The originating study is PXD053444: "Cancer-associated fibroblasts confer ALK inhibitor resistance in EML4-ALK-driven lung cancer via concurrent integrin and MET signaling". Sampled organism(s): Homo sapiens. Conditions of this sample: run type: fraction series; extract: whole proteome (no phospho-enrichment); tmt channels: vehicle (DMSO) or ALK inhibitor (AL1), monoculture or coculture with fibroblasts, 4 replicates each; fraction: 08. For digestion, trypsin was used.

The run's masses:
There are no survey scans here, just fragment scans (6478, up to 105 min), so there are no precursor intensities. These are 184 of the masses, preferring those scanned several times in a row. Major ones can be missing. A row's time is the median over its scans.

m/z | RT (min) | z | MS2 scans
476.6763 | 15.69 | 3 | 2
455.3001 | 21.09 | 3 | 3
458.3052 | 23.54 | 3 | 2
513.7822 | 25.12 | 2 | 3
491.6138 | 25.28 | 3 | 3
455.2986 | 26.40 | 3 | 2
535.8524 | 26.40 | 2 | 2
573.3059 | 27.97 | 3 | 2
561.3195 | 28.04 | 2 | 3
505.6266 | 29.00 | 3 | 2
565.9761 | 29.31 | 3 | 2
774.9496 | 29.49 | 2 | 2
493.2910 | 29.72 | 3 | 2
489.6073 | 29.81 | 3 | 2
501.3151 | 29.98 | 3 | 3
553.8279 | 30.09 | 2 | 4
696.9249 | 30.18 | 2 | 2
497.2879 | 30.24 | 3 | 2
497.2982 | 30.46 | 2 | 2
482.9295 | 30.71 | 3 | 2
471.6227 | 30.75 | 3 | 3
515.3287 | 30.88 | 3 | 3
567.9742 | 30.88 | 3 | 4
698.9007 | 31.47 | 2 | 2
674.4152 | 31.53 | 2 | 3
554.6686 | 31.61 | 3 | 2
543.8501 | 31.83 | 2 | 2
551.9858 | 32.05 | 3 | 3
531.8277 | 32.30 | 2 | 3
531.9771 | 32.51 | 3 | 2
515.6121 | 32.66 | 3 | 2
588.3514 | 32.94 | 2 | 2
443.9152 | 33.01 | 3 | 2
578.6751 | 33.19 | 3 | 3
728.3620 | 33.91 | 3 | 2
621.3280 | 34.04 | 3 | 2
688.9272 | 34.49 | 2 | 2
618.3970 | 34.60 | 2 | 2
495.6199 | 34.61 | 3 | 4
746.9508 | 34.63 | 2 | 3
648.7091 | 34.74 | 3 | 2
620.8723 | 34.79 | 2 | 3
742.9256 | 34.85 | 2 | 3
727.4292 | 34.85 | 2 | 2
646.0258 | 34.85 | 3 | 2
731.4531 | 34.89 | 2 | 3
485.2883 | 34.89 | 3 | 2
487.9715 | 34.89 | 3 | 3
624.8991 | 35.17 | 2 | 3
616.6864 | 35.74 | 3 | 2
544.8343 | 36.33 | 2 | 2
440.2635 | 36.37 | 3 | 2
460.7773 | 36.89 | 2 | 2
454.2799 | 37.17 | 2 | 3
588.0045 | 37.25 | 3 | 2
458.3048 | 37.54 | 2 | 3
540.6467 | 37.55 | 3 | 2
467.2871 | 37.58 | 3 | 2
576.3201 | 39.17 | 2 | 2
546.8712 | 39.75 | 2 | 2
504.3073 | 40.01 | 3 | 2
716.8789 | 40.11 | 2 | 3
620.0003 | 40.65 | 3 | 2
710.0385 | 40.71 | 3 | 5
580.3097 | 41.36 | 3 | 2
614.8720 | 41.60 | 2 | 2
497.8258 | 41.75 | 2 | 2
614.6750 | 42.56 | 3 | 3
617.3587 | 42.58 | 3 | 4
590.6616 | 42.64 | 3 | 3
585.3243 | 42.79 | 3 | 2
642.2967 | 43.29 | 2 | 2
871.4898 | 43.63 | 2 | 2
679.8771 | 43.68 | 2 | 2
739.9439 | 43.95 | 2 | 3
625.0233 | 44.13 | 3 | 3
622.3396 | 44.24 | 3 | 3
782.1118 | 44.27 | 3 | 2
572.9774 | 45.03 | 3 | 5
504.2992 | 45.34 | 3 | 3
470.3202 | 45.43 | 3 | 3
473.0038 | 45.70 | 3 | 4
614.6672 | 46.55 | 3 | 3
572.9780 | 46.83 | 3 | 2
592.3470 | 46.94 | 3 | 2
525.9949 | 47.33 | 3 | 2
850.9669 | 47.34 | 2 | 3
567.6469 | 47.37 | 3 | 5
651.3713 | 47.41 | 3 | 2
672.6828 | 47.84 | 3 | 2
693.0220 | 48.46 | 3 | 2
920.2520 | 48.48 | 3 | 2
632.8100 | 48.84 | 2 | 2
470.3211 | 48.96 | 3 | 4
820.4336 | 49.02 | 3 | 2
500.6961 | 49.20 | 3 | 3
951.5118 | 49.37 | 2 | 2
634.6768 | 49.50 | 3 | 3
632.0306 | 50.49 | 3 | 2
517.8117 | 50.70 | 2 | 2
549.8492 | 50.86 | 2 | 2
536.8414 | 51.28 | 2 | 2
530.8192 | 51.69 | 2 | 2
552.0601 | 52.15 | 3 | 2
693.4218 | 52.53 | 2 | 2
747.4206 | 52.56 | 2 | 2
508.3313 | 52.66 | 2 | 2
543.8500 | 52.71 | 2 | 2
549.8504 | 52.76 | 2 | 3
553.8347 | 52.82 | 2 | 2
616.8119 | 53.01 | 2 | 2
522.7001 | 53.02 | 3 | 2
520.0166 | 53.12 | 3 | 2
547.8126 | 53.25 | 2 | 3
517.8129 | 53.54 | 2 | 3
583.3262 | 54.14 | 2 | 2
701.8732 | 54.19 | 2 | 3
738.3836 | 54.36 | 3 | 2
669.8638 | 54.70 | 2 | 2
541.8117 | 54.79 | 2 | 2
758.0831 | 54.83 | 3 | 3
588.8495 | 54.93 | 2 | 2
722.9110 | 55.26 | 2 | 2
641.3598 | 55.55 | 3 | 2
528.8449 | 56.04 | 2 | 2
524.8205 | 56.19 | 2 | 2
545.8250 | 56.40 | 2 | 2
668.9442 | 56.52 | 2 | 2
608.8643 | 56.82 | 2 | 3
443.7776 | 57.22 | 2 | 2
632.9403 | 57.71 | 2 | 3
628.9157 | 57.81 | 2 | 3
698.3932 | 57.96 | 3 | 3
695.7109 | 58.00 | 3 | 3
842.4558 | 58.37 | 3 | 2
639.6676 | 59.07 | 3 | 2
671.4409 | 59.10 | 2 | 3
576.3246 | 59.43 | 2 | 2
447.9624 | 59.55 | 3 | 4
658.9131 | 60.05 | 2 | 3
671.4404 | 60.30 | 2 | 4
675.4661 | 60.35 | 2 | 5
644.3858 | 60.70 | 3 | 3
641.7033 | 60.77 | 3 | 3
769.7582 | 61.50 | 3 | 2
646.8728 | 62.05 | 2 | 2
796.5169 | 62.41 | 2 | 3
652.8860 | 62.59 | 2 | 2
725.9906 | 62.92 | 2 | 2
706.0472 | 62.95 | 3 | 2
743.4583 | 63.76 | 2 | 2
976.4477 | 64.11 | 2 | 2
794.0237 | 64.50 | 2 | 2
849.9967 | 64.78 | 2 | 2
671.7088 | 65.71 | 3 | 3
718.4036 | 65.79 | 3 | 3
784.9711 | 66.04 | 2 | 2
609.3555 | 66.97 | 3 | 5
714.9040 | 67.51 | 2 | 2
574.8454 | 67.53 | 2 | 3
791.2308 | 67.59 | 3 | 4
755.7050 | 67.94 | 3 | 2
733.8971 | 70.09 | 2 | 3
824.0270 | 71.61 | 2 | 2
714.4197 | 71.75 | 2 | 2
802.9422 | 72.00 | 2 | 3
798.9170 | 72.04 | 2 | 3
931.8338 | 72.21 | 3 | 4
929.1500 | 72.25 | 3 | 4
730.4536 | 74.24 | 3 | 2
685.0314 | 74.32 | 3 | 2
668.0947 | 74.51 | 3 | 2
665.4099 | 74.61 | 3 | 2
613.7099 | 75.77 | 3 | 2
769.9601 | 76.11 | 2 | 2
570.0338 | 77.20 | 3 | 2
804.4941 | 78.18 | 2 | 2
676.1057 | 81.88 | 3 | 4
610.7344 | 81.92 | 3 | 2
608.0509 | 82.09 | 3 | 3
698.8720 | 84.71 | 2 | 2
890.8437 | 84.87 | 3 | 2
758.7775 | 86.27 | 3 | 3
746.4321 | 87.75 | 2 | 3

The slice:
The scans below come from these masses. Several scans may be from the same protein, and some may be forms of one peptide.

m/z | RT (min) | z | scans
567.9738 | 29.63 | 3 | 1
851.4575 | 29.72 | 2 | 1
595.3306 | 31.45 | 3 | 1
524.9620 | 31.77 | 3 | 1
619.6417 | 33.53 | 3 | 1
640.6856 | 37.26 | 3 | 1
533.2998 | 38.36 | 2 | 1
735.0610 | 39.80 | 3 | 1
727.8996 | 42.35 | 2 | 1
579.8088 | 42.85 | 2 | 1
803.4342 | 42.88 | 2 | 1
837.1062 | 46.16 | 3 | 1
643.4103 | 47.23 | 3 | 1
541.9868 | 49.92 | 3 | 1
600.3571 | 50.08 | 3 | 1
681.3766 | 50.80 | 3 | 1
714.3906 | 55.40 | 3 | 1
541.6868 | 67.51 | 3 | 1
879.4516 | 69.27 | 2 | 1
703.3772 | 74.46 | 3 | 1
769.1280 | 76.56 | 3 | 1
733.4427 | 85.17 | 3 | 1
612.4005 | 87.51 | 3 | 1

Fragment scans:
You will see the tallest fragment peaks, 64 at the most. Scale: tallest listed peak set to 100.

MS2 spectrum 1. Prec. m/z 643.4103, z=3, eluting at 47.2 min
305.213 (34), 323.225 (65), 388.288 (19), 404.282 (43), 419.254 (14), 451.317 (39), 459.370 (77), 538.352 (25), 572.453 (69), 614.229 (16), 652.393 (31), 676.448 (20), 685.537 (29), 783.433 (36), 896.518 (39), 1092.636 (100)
Plausible peptides:
  (+304.21)-VK(+304.21)PVLMNSK(+304.21) | very strong
From: Epidermal growth factor receptor substrate 15-like 1 (EPS15L1, Q9UBC2)
Annotated peaks:
  1092.636 y7
  404.282 b1
  451.317 y1
  896.518 y5
  783.433 y4
  305.213 tag ion
  652.393 y3
  538.352 y2

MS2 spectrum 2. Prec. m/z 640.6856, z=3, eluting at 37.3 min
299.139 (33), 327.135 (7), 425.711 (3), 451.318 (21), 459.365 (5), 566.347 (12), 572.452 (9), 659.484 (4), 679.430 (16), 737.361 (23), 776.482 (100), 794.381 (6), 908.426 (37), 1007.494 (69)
Plausible peptides:
  (+304.21)-SETDGNVHPLDK(+304.21) | strong
From: Microtubule-actin cross-linking factor 1, isoforms 1/2/3/4/5 (MACF1, Q9UPN3)
Annotated peaks:
  776.482 y4
  1007.494 b7
  908.426 b6
  737.361 b4
  451.318 y1
  679.430 y3
  566.347 y2
  794.381 b5

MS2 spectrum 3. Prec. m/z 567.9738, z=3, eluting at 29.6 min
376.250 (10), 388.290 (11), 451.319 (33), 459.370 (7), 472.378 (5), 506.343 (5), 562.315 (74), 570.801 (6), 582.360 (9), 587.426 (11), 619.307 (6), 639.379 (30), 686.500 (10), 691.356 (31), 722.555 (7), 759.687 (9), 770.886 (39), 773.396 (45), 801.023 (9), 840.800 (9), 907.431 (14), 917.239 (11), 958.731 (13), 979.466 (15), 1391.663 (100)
Plausible peptides:
  (+304.21)-AADESERGMK(+304.21) | very strong
From: Tropomyosin beta chain (TPM2, P07951) (or a close relative)
Annotated peaks:
  562.315 b3
  451.319 y1
  691.356 b4
  639.379 y3
  907.431 b6
  376.250 b1
  582.360 y2
  570.801 y7++
  619.307 y8-H2O++

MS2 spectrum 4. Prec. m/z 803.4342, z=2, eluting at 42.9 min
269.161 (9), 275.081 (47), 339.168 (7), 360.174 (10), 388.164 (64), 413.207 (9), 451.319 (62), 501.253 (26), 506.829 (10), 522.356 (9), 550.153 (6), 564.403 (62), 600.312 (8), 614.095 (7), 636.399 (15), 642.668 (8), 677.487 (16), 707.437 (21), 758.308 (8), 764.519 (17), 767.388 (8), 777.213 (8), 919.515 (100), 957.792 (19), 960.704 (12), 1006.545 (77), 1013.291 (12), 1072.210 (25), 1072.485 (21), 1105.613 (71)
Plausible peptides:
  NC(+57.02)IIVSPDAGGAK(+304.21) | very strong
From: Ribose-phosphate pyrophosphokinase 2 (PRPS2, P11908) (or a close relative)
Annotated peaks:
  919.515 y7
  1006.545 y8
  1105.613 y9
  388.164 b3
  451.319 y1
  275.081 b2
  501.253 b4
  707.437 y5
  636.399 y4
  360.174 a3
  522.356 y2
  600.312 b5

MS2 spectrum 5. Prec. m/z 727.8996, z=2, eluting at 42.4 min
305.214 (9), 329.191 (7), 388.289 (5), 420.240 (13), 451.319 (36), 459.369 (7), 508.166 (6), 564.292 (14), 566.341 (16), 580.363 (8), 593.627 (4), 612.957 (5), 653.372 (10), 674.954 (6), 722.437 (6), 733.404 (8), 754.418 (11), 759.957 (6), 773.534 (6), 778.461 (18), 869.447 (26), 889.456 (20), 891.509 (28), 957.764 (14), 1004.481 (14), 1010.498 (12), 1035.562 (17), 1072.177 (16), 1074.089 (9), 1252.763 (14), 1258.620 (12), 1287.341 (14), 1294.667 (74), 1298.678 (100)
Plausible peptides:
  (+304.21)-DGSPLDDK(+304.21) | strong
From: Roundabout homolog 1 (ROBO1, Q9Y6N7)
Annotated peaks:
  451.319 y1
  891.509 y5
  889.456 b6
  1035.562 y7
  566.341 y2
  564.292 b3
  1004.481 b7
  420.240 b1
  305.214 tag ion

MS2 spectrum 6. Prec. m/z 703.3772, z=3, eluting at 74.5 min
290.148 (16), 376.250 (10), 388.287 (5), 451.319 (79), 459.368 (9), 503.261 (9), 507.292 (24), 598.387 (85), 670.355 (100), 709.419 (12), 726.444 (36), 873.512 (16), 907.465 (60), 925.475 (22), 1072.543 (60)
Plausible peptides:
  (+304.21)-AMYPGTFYFQFK(+304.21) | very strong
From: DNA dC->dU-editing enzyme APOBEC-3C (APOBEC3C, Q9NRW3)
Annotated peaks:
  670.355 b3
  598.387 y2
  451.319 y1
  1072.543 b7
  907.465 b6-H2O
  726.444 y3
  507.292 b2
  925.475 b6
  873.512 y4
  709.419 y3-NH3
  376.250 b1

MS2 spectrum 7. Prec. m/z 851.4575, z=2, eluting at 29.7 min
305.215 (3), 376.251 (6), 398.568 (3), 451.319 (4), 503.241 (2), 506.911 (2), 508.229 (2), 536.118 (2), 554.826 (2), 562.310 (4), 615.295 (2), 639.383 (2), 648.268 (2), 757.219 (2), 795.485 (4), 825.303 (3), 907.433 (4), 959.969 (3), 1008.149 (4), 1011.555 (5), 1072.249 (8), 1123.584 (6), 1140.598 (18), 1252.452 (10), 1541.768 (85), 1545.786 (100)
The same neutral mass as scan 3, in a different charge state and at about the same time. Shared peaks include that scan's b1, b3, b6, y1 and y3.
Plausible peptides:
  (+304.21)-AADESERGMK(+304.21) | very strong
From: Tropomyosin beta chain (TPM2, P07951) (or a close relative)
Annotated peaks:
  1140.598 y7
  376.251 b1
  1123.584 y7-NH3
  1011.555 y6
  795.485 y4
  562.310 b3
  907.433 b6
  451.319 y1
  305.215 tag ion
  639.383 y3

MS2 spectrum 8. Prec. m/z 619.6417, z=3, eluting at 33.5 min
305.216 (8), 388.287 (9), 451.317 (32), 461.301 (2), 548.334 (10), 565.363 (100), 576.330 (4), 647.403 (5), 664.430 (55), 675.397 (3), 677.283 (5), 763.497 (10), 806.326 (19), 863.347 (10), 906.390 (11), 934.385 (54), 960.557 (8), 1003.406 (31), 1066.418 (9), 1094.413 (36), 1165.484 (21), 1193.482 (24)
Plausible peptides:
  C(+57.02)SRC(+57.02)LEGAC(+57.02)VVNK(+304.21) | very strong
From: Prolow-density lipoprotein receptor-related protein 1 (LRP1, Q07954)
Annotated peaks:
  565.363 y2
  664.430 y3
  934.385 b8
  1094.413 b9
  451.317 y1
  1193.482 b10
  1165.484 a10
  806.326 b6
  906.390 a8
  863.347 b7
  548.334 y2-NH3
  763.497 y4
  1066.418 a9
  677.283 b5
  647.403 y3-NH3

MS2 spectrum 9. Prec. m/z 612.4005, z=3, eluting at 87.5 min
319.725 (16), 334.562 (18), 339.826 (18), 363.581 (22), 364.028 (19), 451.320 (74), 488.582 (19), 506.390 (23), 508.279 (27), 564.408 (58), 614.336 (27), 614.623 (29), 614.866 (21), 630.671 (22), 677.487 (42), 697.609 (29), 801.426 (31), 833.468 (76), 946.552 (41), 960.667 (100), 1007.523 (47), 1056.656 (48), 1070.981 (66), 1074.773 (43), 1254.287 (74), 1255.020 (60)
Plausible peptides:
  (+304.21)-TALENLIVLLK(+304.21) | very strong
From: E3 ubiquitin-protein ligase HECTD1 (HECTD1, Q9ULT8)
Annotated peaks:
  833.468 b5
  451.320 y1
  564.408 y2
  677.487 y3
  946.552 b6

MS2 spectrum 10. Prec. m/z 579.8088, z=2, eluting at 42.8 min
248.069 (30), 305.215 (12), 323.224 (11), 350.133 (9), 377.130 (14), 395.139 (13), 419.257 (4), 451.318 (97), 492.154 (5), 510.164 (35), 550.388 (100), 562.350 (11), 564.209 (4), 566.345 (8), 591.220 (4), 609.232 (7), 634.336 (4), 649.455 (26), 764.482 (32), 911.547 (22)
Plausible peptides:
  C(+57.02)SFDVVK(+304.21) | very strong
From: Coatomer subunit gamma-1 (COPG1, Q9Y678)
Annotated peaks:
  550.388 y2
  451.318 y1
  510.164 b4
  764.482 y4
  248.069 b2
  649.455 y3
  911.547 y5
  377.130 b3-H2O
  395.139 b3
  305.215 tag ion
  350.133 int. SFD
  609.232 b5
  492.154 b4-H2O
  591.220 b5-H2O

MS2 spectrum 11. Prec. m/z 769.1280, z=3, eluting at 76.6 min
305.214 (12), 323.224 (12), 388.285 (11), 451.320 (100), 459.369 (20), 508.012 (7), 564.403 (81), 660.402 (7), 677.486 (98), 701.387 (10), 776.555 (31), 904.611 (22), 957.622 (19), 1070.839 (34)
Plausible peptides:
  (+304.21)-RTTSDYFLLQVLLK(+304.21) | strong
From: SUMO-activating enzyme subunit 1 (SAE1, Q9UBE0)
Annotated peaks:
  451.320 y1
  677.486 y3
  564.403 y2
  776.555 y4
  904.611 y5
  305.214 tag ion
  701.387 b9++

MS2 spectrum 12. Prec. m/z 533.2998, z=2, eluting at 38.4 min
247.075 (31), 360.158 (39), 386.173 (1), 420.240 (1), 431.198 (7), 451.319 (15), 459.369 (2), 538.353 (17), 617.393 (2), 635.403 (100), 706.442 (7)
Plausible peptides:
  MDLAPSK(+304.21) | very strong
From: Microtubule-associated protein 4 (MAP4, P27816)
Annotated peaks:
  635.403 y3
  360.158 b3
  247.075 b2
  538.353 y2
  451.319 y1
  431.198 b4
  706.442 y4
  617.393 y3-H2O

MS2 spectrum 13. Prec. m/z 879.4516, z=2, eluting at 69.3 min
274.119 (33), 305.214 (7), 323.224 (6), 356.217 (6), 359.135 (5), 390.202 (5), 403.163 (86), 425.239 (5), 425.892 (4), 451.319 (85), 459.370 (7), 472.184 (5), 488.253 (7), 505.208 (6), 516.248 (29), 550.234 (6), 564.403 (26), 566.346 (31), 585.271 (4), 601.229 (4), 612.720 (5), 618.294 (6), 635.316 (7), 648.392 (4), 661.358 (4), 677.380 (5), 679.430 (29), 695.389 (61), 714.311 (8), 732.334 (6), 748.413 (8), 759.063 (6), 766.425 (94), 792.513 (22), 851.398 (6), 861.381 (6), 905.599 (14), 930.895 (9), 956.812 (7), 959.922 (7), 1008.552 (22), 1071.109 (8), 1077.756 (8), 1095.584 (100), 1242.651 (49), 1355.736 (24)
Plausible peptides:
  C(+57.02)LELFSELAEDK(+304.21) | very strong
From: Heat shock protein HSP 90-beta (HSP90AB1, P08238)
Annotated peaks:
  1095.584 y7
  766.425 y4
  403.163 b3
  451.319 y1
  695.389 y3
  1242.651 y8
  274.119 b2
  566.346 y2
  516.248 b4
  1355.736 y9
  1008.552 y6
  748.413 y4-H2O
  305.214 tag ion
  488.253 a4
  356.217 int. LEL
  861.381 b7-H2O
  732.334 b6-H2O
  677.380 y3-H2O
  390.202 int. ELF

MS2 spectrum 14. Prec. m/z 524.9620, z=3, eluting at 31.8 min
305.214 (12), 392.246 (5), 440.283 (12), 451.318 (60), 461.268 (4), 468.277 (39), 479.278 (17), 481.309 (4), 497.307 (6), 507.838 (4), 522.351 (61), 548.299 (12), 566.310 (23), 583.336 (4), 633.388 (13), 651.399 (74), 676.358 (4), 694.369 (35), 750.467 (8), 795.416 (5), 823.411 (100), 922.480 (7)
Plausible peptides:
  (+304.21)-SSSQEVEAK(+304.21) | very strong
From: WD repeat-containing protein 75 (WDR75, Q8IWA0)
Annotated peaks:
  823.411 b5
  651.399 y3
  451.318 y1
  694.369 b4
  566.310 b3
  479.278 b2
  633.388 y3-H2O
  548.299 b3-H2O
  305.214 tag ion
  750.467 y4
  922.480 b6
  392.246 b1
  795.416 a5
  676.358 b4-H2O
  461.268 b2-H2O

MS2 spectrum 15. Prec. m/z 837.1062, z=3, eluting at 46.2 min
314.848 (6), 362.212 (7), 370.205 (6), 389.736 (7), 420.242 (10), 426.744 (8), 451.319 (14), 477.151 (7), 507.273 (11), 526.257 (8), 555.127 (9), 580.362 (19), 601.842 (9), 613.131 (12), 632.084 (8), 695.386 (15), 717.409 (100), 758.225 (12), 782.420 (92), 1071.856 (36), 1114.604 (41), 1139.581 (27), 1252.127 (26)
Plausible peptides:
  (+304.21)-DSPLPSNVQQGSNVSDEK(+304.21) | very strong
From: TBC1 domain family member 8B (TBC1D8B, Q0IIM8)
Annotated peaks:
  717.409 b4
  782.420 y4
  1114.604 b8
  1139.581 y8
  580.362 y2
  695.386 y3
  451.319 y1
  507.273 b2
  420.242 b1

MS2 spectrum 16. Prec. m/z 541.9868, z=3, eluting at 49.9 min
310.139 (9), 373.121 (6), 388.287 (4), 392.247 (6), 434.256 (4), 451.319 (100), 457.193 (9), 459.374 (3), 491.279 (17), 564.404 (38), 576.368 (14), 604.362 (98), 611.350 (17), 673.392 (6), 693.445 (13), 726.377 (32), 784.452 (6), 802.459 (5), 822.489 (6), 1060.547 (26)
Plausible peptides:
  (+304.21)-EGLPTEEIK(+304.21) | very strong
From: Utrophin (UTRN, P46939)
Annotated peaks:
  451.319 y1
  604.362 b3
  564.404 y2
  1060.547 b7
  491.279 b2
  576.368 a3
  693.445 y3
  457.193 int. PTEE
  822.489 y4
  784.452 b5-H2O
  802.459 b5
  434.256 b1

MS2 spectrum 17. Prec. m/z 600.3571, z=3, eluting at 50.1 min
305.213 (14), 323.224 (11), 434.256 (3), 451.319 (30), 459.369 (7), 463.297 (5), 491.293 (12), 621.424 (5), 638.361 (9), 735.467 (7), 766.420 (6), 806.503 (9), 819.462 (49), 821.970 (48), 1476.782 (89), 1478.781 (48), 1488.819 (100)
Plausible peptides:
  (+304.21)-WFQARANGLK(+304.21) | very strong
From: Interleukin enhancer-binding factor 3 (ILF3, Q12906) (or a close relative)
Annotated peaks:
  451.319 y1
  305.213 tag ion
  491.293 b1
  638.361 b2
  806.503 y5
  735.467 y4
  766.420 b3
  621.424 y3
  463.297 a1

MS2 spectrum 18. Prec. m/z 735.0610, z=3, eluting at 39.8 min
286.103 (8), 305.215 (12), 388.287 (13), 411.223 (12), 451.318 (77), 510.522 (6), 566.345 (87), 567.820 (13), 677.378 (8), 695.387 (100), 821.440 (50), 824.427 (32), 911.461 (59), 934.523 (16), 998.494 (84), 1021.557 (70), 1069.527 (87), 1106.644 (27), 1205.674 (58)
Plausible peptides:
  (+304.21)-RASSDLSIASSEEDK(+304.21) | very strong
From: STE20-like serine/threonine-protein kinase (SLK, Q9H2G2)
Annotated peaks:
  695.387 y3
  566.345 y2
  1069.527 y7
  998.494 y6
  451.318 y1
  1021.557 b7
  911.461 y5
  1205.674 b9
  821.440 b5
  824.427 y4
  934.523 b6
  567.820 b8++
  411.223 b5++
  305.215 tag ion
  677.378 y3-H2O

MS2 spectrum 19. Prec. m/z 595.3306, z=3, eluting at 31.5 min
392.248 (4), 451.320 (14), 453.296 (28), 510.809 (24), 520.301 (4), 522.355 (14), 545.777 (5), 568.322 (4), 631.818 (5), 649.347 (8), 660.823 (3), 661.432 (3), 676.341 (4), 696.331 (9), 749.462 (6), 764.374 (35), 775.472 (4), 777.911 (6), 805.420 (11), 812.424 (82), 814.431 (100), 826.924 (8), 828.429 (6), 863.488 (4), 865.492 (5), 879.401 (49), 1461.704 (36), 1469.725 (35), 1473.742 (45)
Plausible peptides:
  (+304.21)-SQEDDLNRAK(+304.21) | very strong
From: Epidermal growth factor receptor substrate 15-like 1 (EPS15L1, Q9UBC2)
Annotated peaks:
  879.401 b5
  764.374 b4
  453.296 y5++
  510.809 y6++
  522.355 y2
  451.320 y1
  649.347 b3
  631.818 b8++
  392.248 b1
  568.322 y7++
  520.301 b2
  775.472 y4-NH3
  661.432 y3-NH3

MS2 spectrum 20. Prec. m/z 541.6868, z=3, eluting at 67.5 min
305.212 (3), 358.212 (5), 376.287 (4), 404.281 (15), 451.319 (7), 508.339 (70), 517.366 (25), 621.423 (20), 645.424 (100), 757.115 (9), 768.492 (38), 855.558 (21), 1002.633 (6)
Plausible peptides:
  (+304.21)-VIQPIFLGK(+304.21) | very strong
From: ATP-binding cassette sub-family C member 4 (ABCC4, O15439)
Annotated peaks:
  645.424 b3
  508.339 y2
  768.492 y4
  517.366 b2
  855.558 b5
  621.423 y3
  404.281 b1
  451.319 y1
  1002.633 b6
  358.212 int. PIF
  376.287 a1
  305.212 tag ion

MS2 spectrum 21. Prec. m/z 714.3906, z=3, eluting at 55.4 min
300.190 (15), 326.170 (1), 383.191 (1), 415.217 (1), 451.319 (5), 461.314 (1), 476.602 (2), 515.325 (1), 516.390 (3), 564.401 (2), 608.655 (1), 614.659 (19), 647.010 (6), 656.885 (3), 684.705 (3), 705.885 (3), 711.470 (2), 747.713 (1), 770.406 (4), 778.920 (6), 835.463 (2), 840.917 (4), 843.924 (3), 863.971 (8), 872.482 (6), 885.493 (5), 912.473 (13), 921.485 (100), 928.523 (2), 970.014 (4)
Plausible peptides:
  (+304.21)-RELLGRGPEDEIGDPLA | very strong
From: Prolow-density lipoprotein receptor-related protein 1 (LRP1, Q07954)
Annotated peaks:
  921.485 b14++
  300.190 y3
  912.473 b14-H2O++
  863.971 b13++
  778.920 b11++
  970.014 b15++
  840.917 y16++
  770.406 b11-NH3++
  705.885 b10-NH3++
  656.885 b9++
  835.463 b12++
  326.170 int. DPL
  515.325 b6++
  461.314 b1
  415.217 y4
  383.191 int. IGDP

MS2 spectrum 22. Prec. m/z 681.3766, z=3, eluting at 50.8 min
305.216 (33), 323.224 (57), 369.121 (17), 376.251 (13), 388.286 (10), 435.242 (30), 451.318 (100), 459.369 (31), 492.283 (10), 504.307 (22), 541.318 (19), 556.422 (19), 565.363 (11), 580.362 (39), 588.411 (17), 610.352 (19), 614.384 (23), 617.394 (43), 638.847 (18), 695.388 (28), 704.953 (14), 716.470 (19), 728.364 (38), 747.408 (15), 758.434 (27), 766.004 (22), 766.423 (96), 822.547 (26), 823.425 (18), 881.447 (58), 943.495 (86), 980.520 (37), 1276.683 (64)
Plausible peptides:
  (+304.21)-ERVMEIVDADEK(+304.21) | very strong
From: FACT complex subunit SPT16 (SUPT16H, Q9Y5B9)
Annotated peaks:
  451.318 y1
  766.423 y4
  1276.683 b8
  881.447 y5
  580.362 y2
  980.520 y6
  305.216 tag ion
  695.388 y3
  638.847 b8++

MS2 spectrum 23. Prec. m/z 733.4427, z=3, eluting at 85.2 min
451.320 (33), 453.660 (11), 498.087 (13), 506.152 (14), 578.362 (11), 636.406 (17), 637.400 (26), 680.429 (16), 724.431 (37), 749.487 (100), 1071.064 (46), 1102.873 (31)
Plausible peptides:
  (+304.21)-ALFLPATTEILSWK(+304.21) | strong
From: Microtubule-actin cross-linking factor 1, isoforms 1/2/3/4/5 (MACF1, Q9UPN3)
Annotated peaks:
  749.487 b4
  724.431 y3
  451.320 y1
  637.400 y2
  636.406 b3

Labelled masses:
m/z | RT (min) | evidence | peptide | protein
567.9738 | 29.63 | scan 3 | (+304.21)-AADESERGMK(+304.21) | TPM2 (or a close relative)
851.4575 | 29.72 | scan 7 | (+304.21)-AADESERGMK(+304.21) | TPM2 (or a close relative)
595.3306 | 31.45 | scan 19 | (+304.21)-SQEDDLNRAK(+304.21) | EPS15L1
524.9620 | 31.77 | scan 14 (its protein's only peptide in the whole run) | (+304.21)-SSSQEVEAK(+304.21) | WDR75 (rests on one peptide)
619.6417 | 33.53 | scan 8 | C(+57.02)SRC(+57.02)LEGAC(+57.02)VVNK(+304.21) | LRP1
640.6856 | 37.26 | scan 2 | (+304.21)-SETDGNVHPLDK(+304.21) | MACF1
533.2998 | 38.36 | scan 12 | MDLAPSK(+304.21) | MAP4
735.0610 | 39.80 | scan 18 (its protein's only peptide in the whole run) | (+304.21)-RASSDLSIASSEEDK(+304.21) | SLK (rests on one peptide)
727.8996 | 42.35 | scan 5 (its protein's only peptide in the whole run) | (+304.21)-DGSPLDDK(+304.21) | ROBO1 (rests on one peptide)
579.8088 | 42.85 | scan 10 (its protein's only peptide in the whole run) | C(+57.02)SFDVVK(+304.21) | COPG1 (rests on one peptide)
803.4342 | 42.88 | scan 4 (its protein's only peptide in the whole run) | NC(+57.02)IIVSPDAGGAK(+304.21) | PRPS2 (or a close relative) (rests on one peptide)
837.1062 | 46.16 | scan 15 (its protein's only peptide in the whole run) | (+304.21)-DSPLPSNVQQGSNVSDEK(+304.21) | TBC1D8B (rests on one peptide)
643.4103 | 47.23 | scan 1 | (+304.21)-VK(+304.21)PVLMNSK(+304.21) | EPS15L1
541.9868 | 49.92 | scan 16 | (+304.21)-EGLPTEEIK(+304.21) | UTRN
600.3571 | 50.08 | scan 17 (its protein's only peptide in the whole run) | (+304.21)-WFQARANGLK(+304.21) | ILF3 (or a close relative) (rests on one peptide)
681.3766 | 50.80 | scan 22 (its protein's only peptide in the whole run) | (+304.21)-ERVMEIVDADEK(+304.21) | SUPT16H (rests on one peptide)
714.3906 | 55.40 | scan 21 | (+304.21)-RELLGRGPEDEIGDPLA | LRP1
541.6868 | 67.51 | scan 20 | (+304.21)-VIQPIFLGK(+304.21) | ABCC4
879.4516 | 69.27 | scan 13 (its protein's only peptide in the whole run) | C(+57.02)LELFSELAEDK(+304.21) | HSP90AB1 (rests on one peptide)
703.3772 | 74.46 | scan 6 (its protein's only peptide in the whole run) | (+304.21)-AMYPGTFYFQFK(+304.21) | APOBEC3C (rests on one peptide)
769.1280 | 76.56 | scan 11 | (+304.21)-RTTSDYFLLQVLLK(+304.21) | SAE1
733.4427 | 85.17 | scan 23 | (+304.21)-ALFLPATTEILSWK(+304.21) | MACF1
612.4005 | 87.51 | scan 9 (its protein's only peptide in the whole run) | (+304.21)-TALENLIVLLK(+304.21) | HECTD1 (rests on one peptide)

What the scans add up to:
- Scans 1 and 19: 2 peptides of Epidermal growth factor receptor substrate 15-like 1 (EPS15L1, Q9UBC2). These scans cover residues 150-158 and 493-502 of its 864 residues.
- Scans 2 and 23: 2 peptides of Microtubule-actin cross-linking factor 1, isoforms 1/2/3/4/5 (MACF1, Q9UPN3). These scans cover residues 1893-1906 and 2220-2231 of its 7388 residues.
- Scans 8 and 21: 2 peptides of Prolow-density lipoprotein receptor-related protein 1 (LRP1, Q07954). These scans cover residues 4344-4356 and 4528-4544 of its 4544 residues.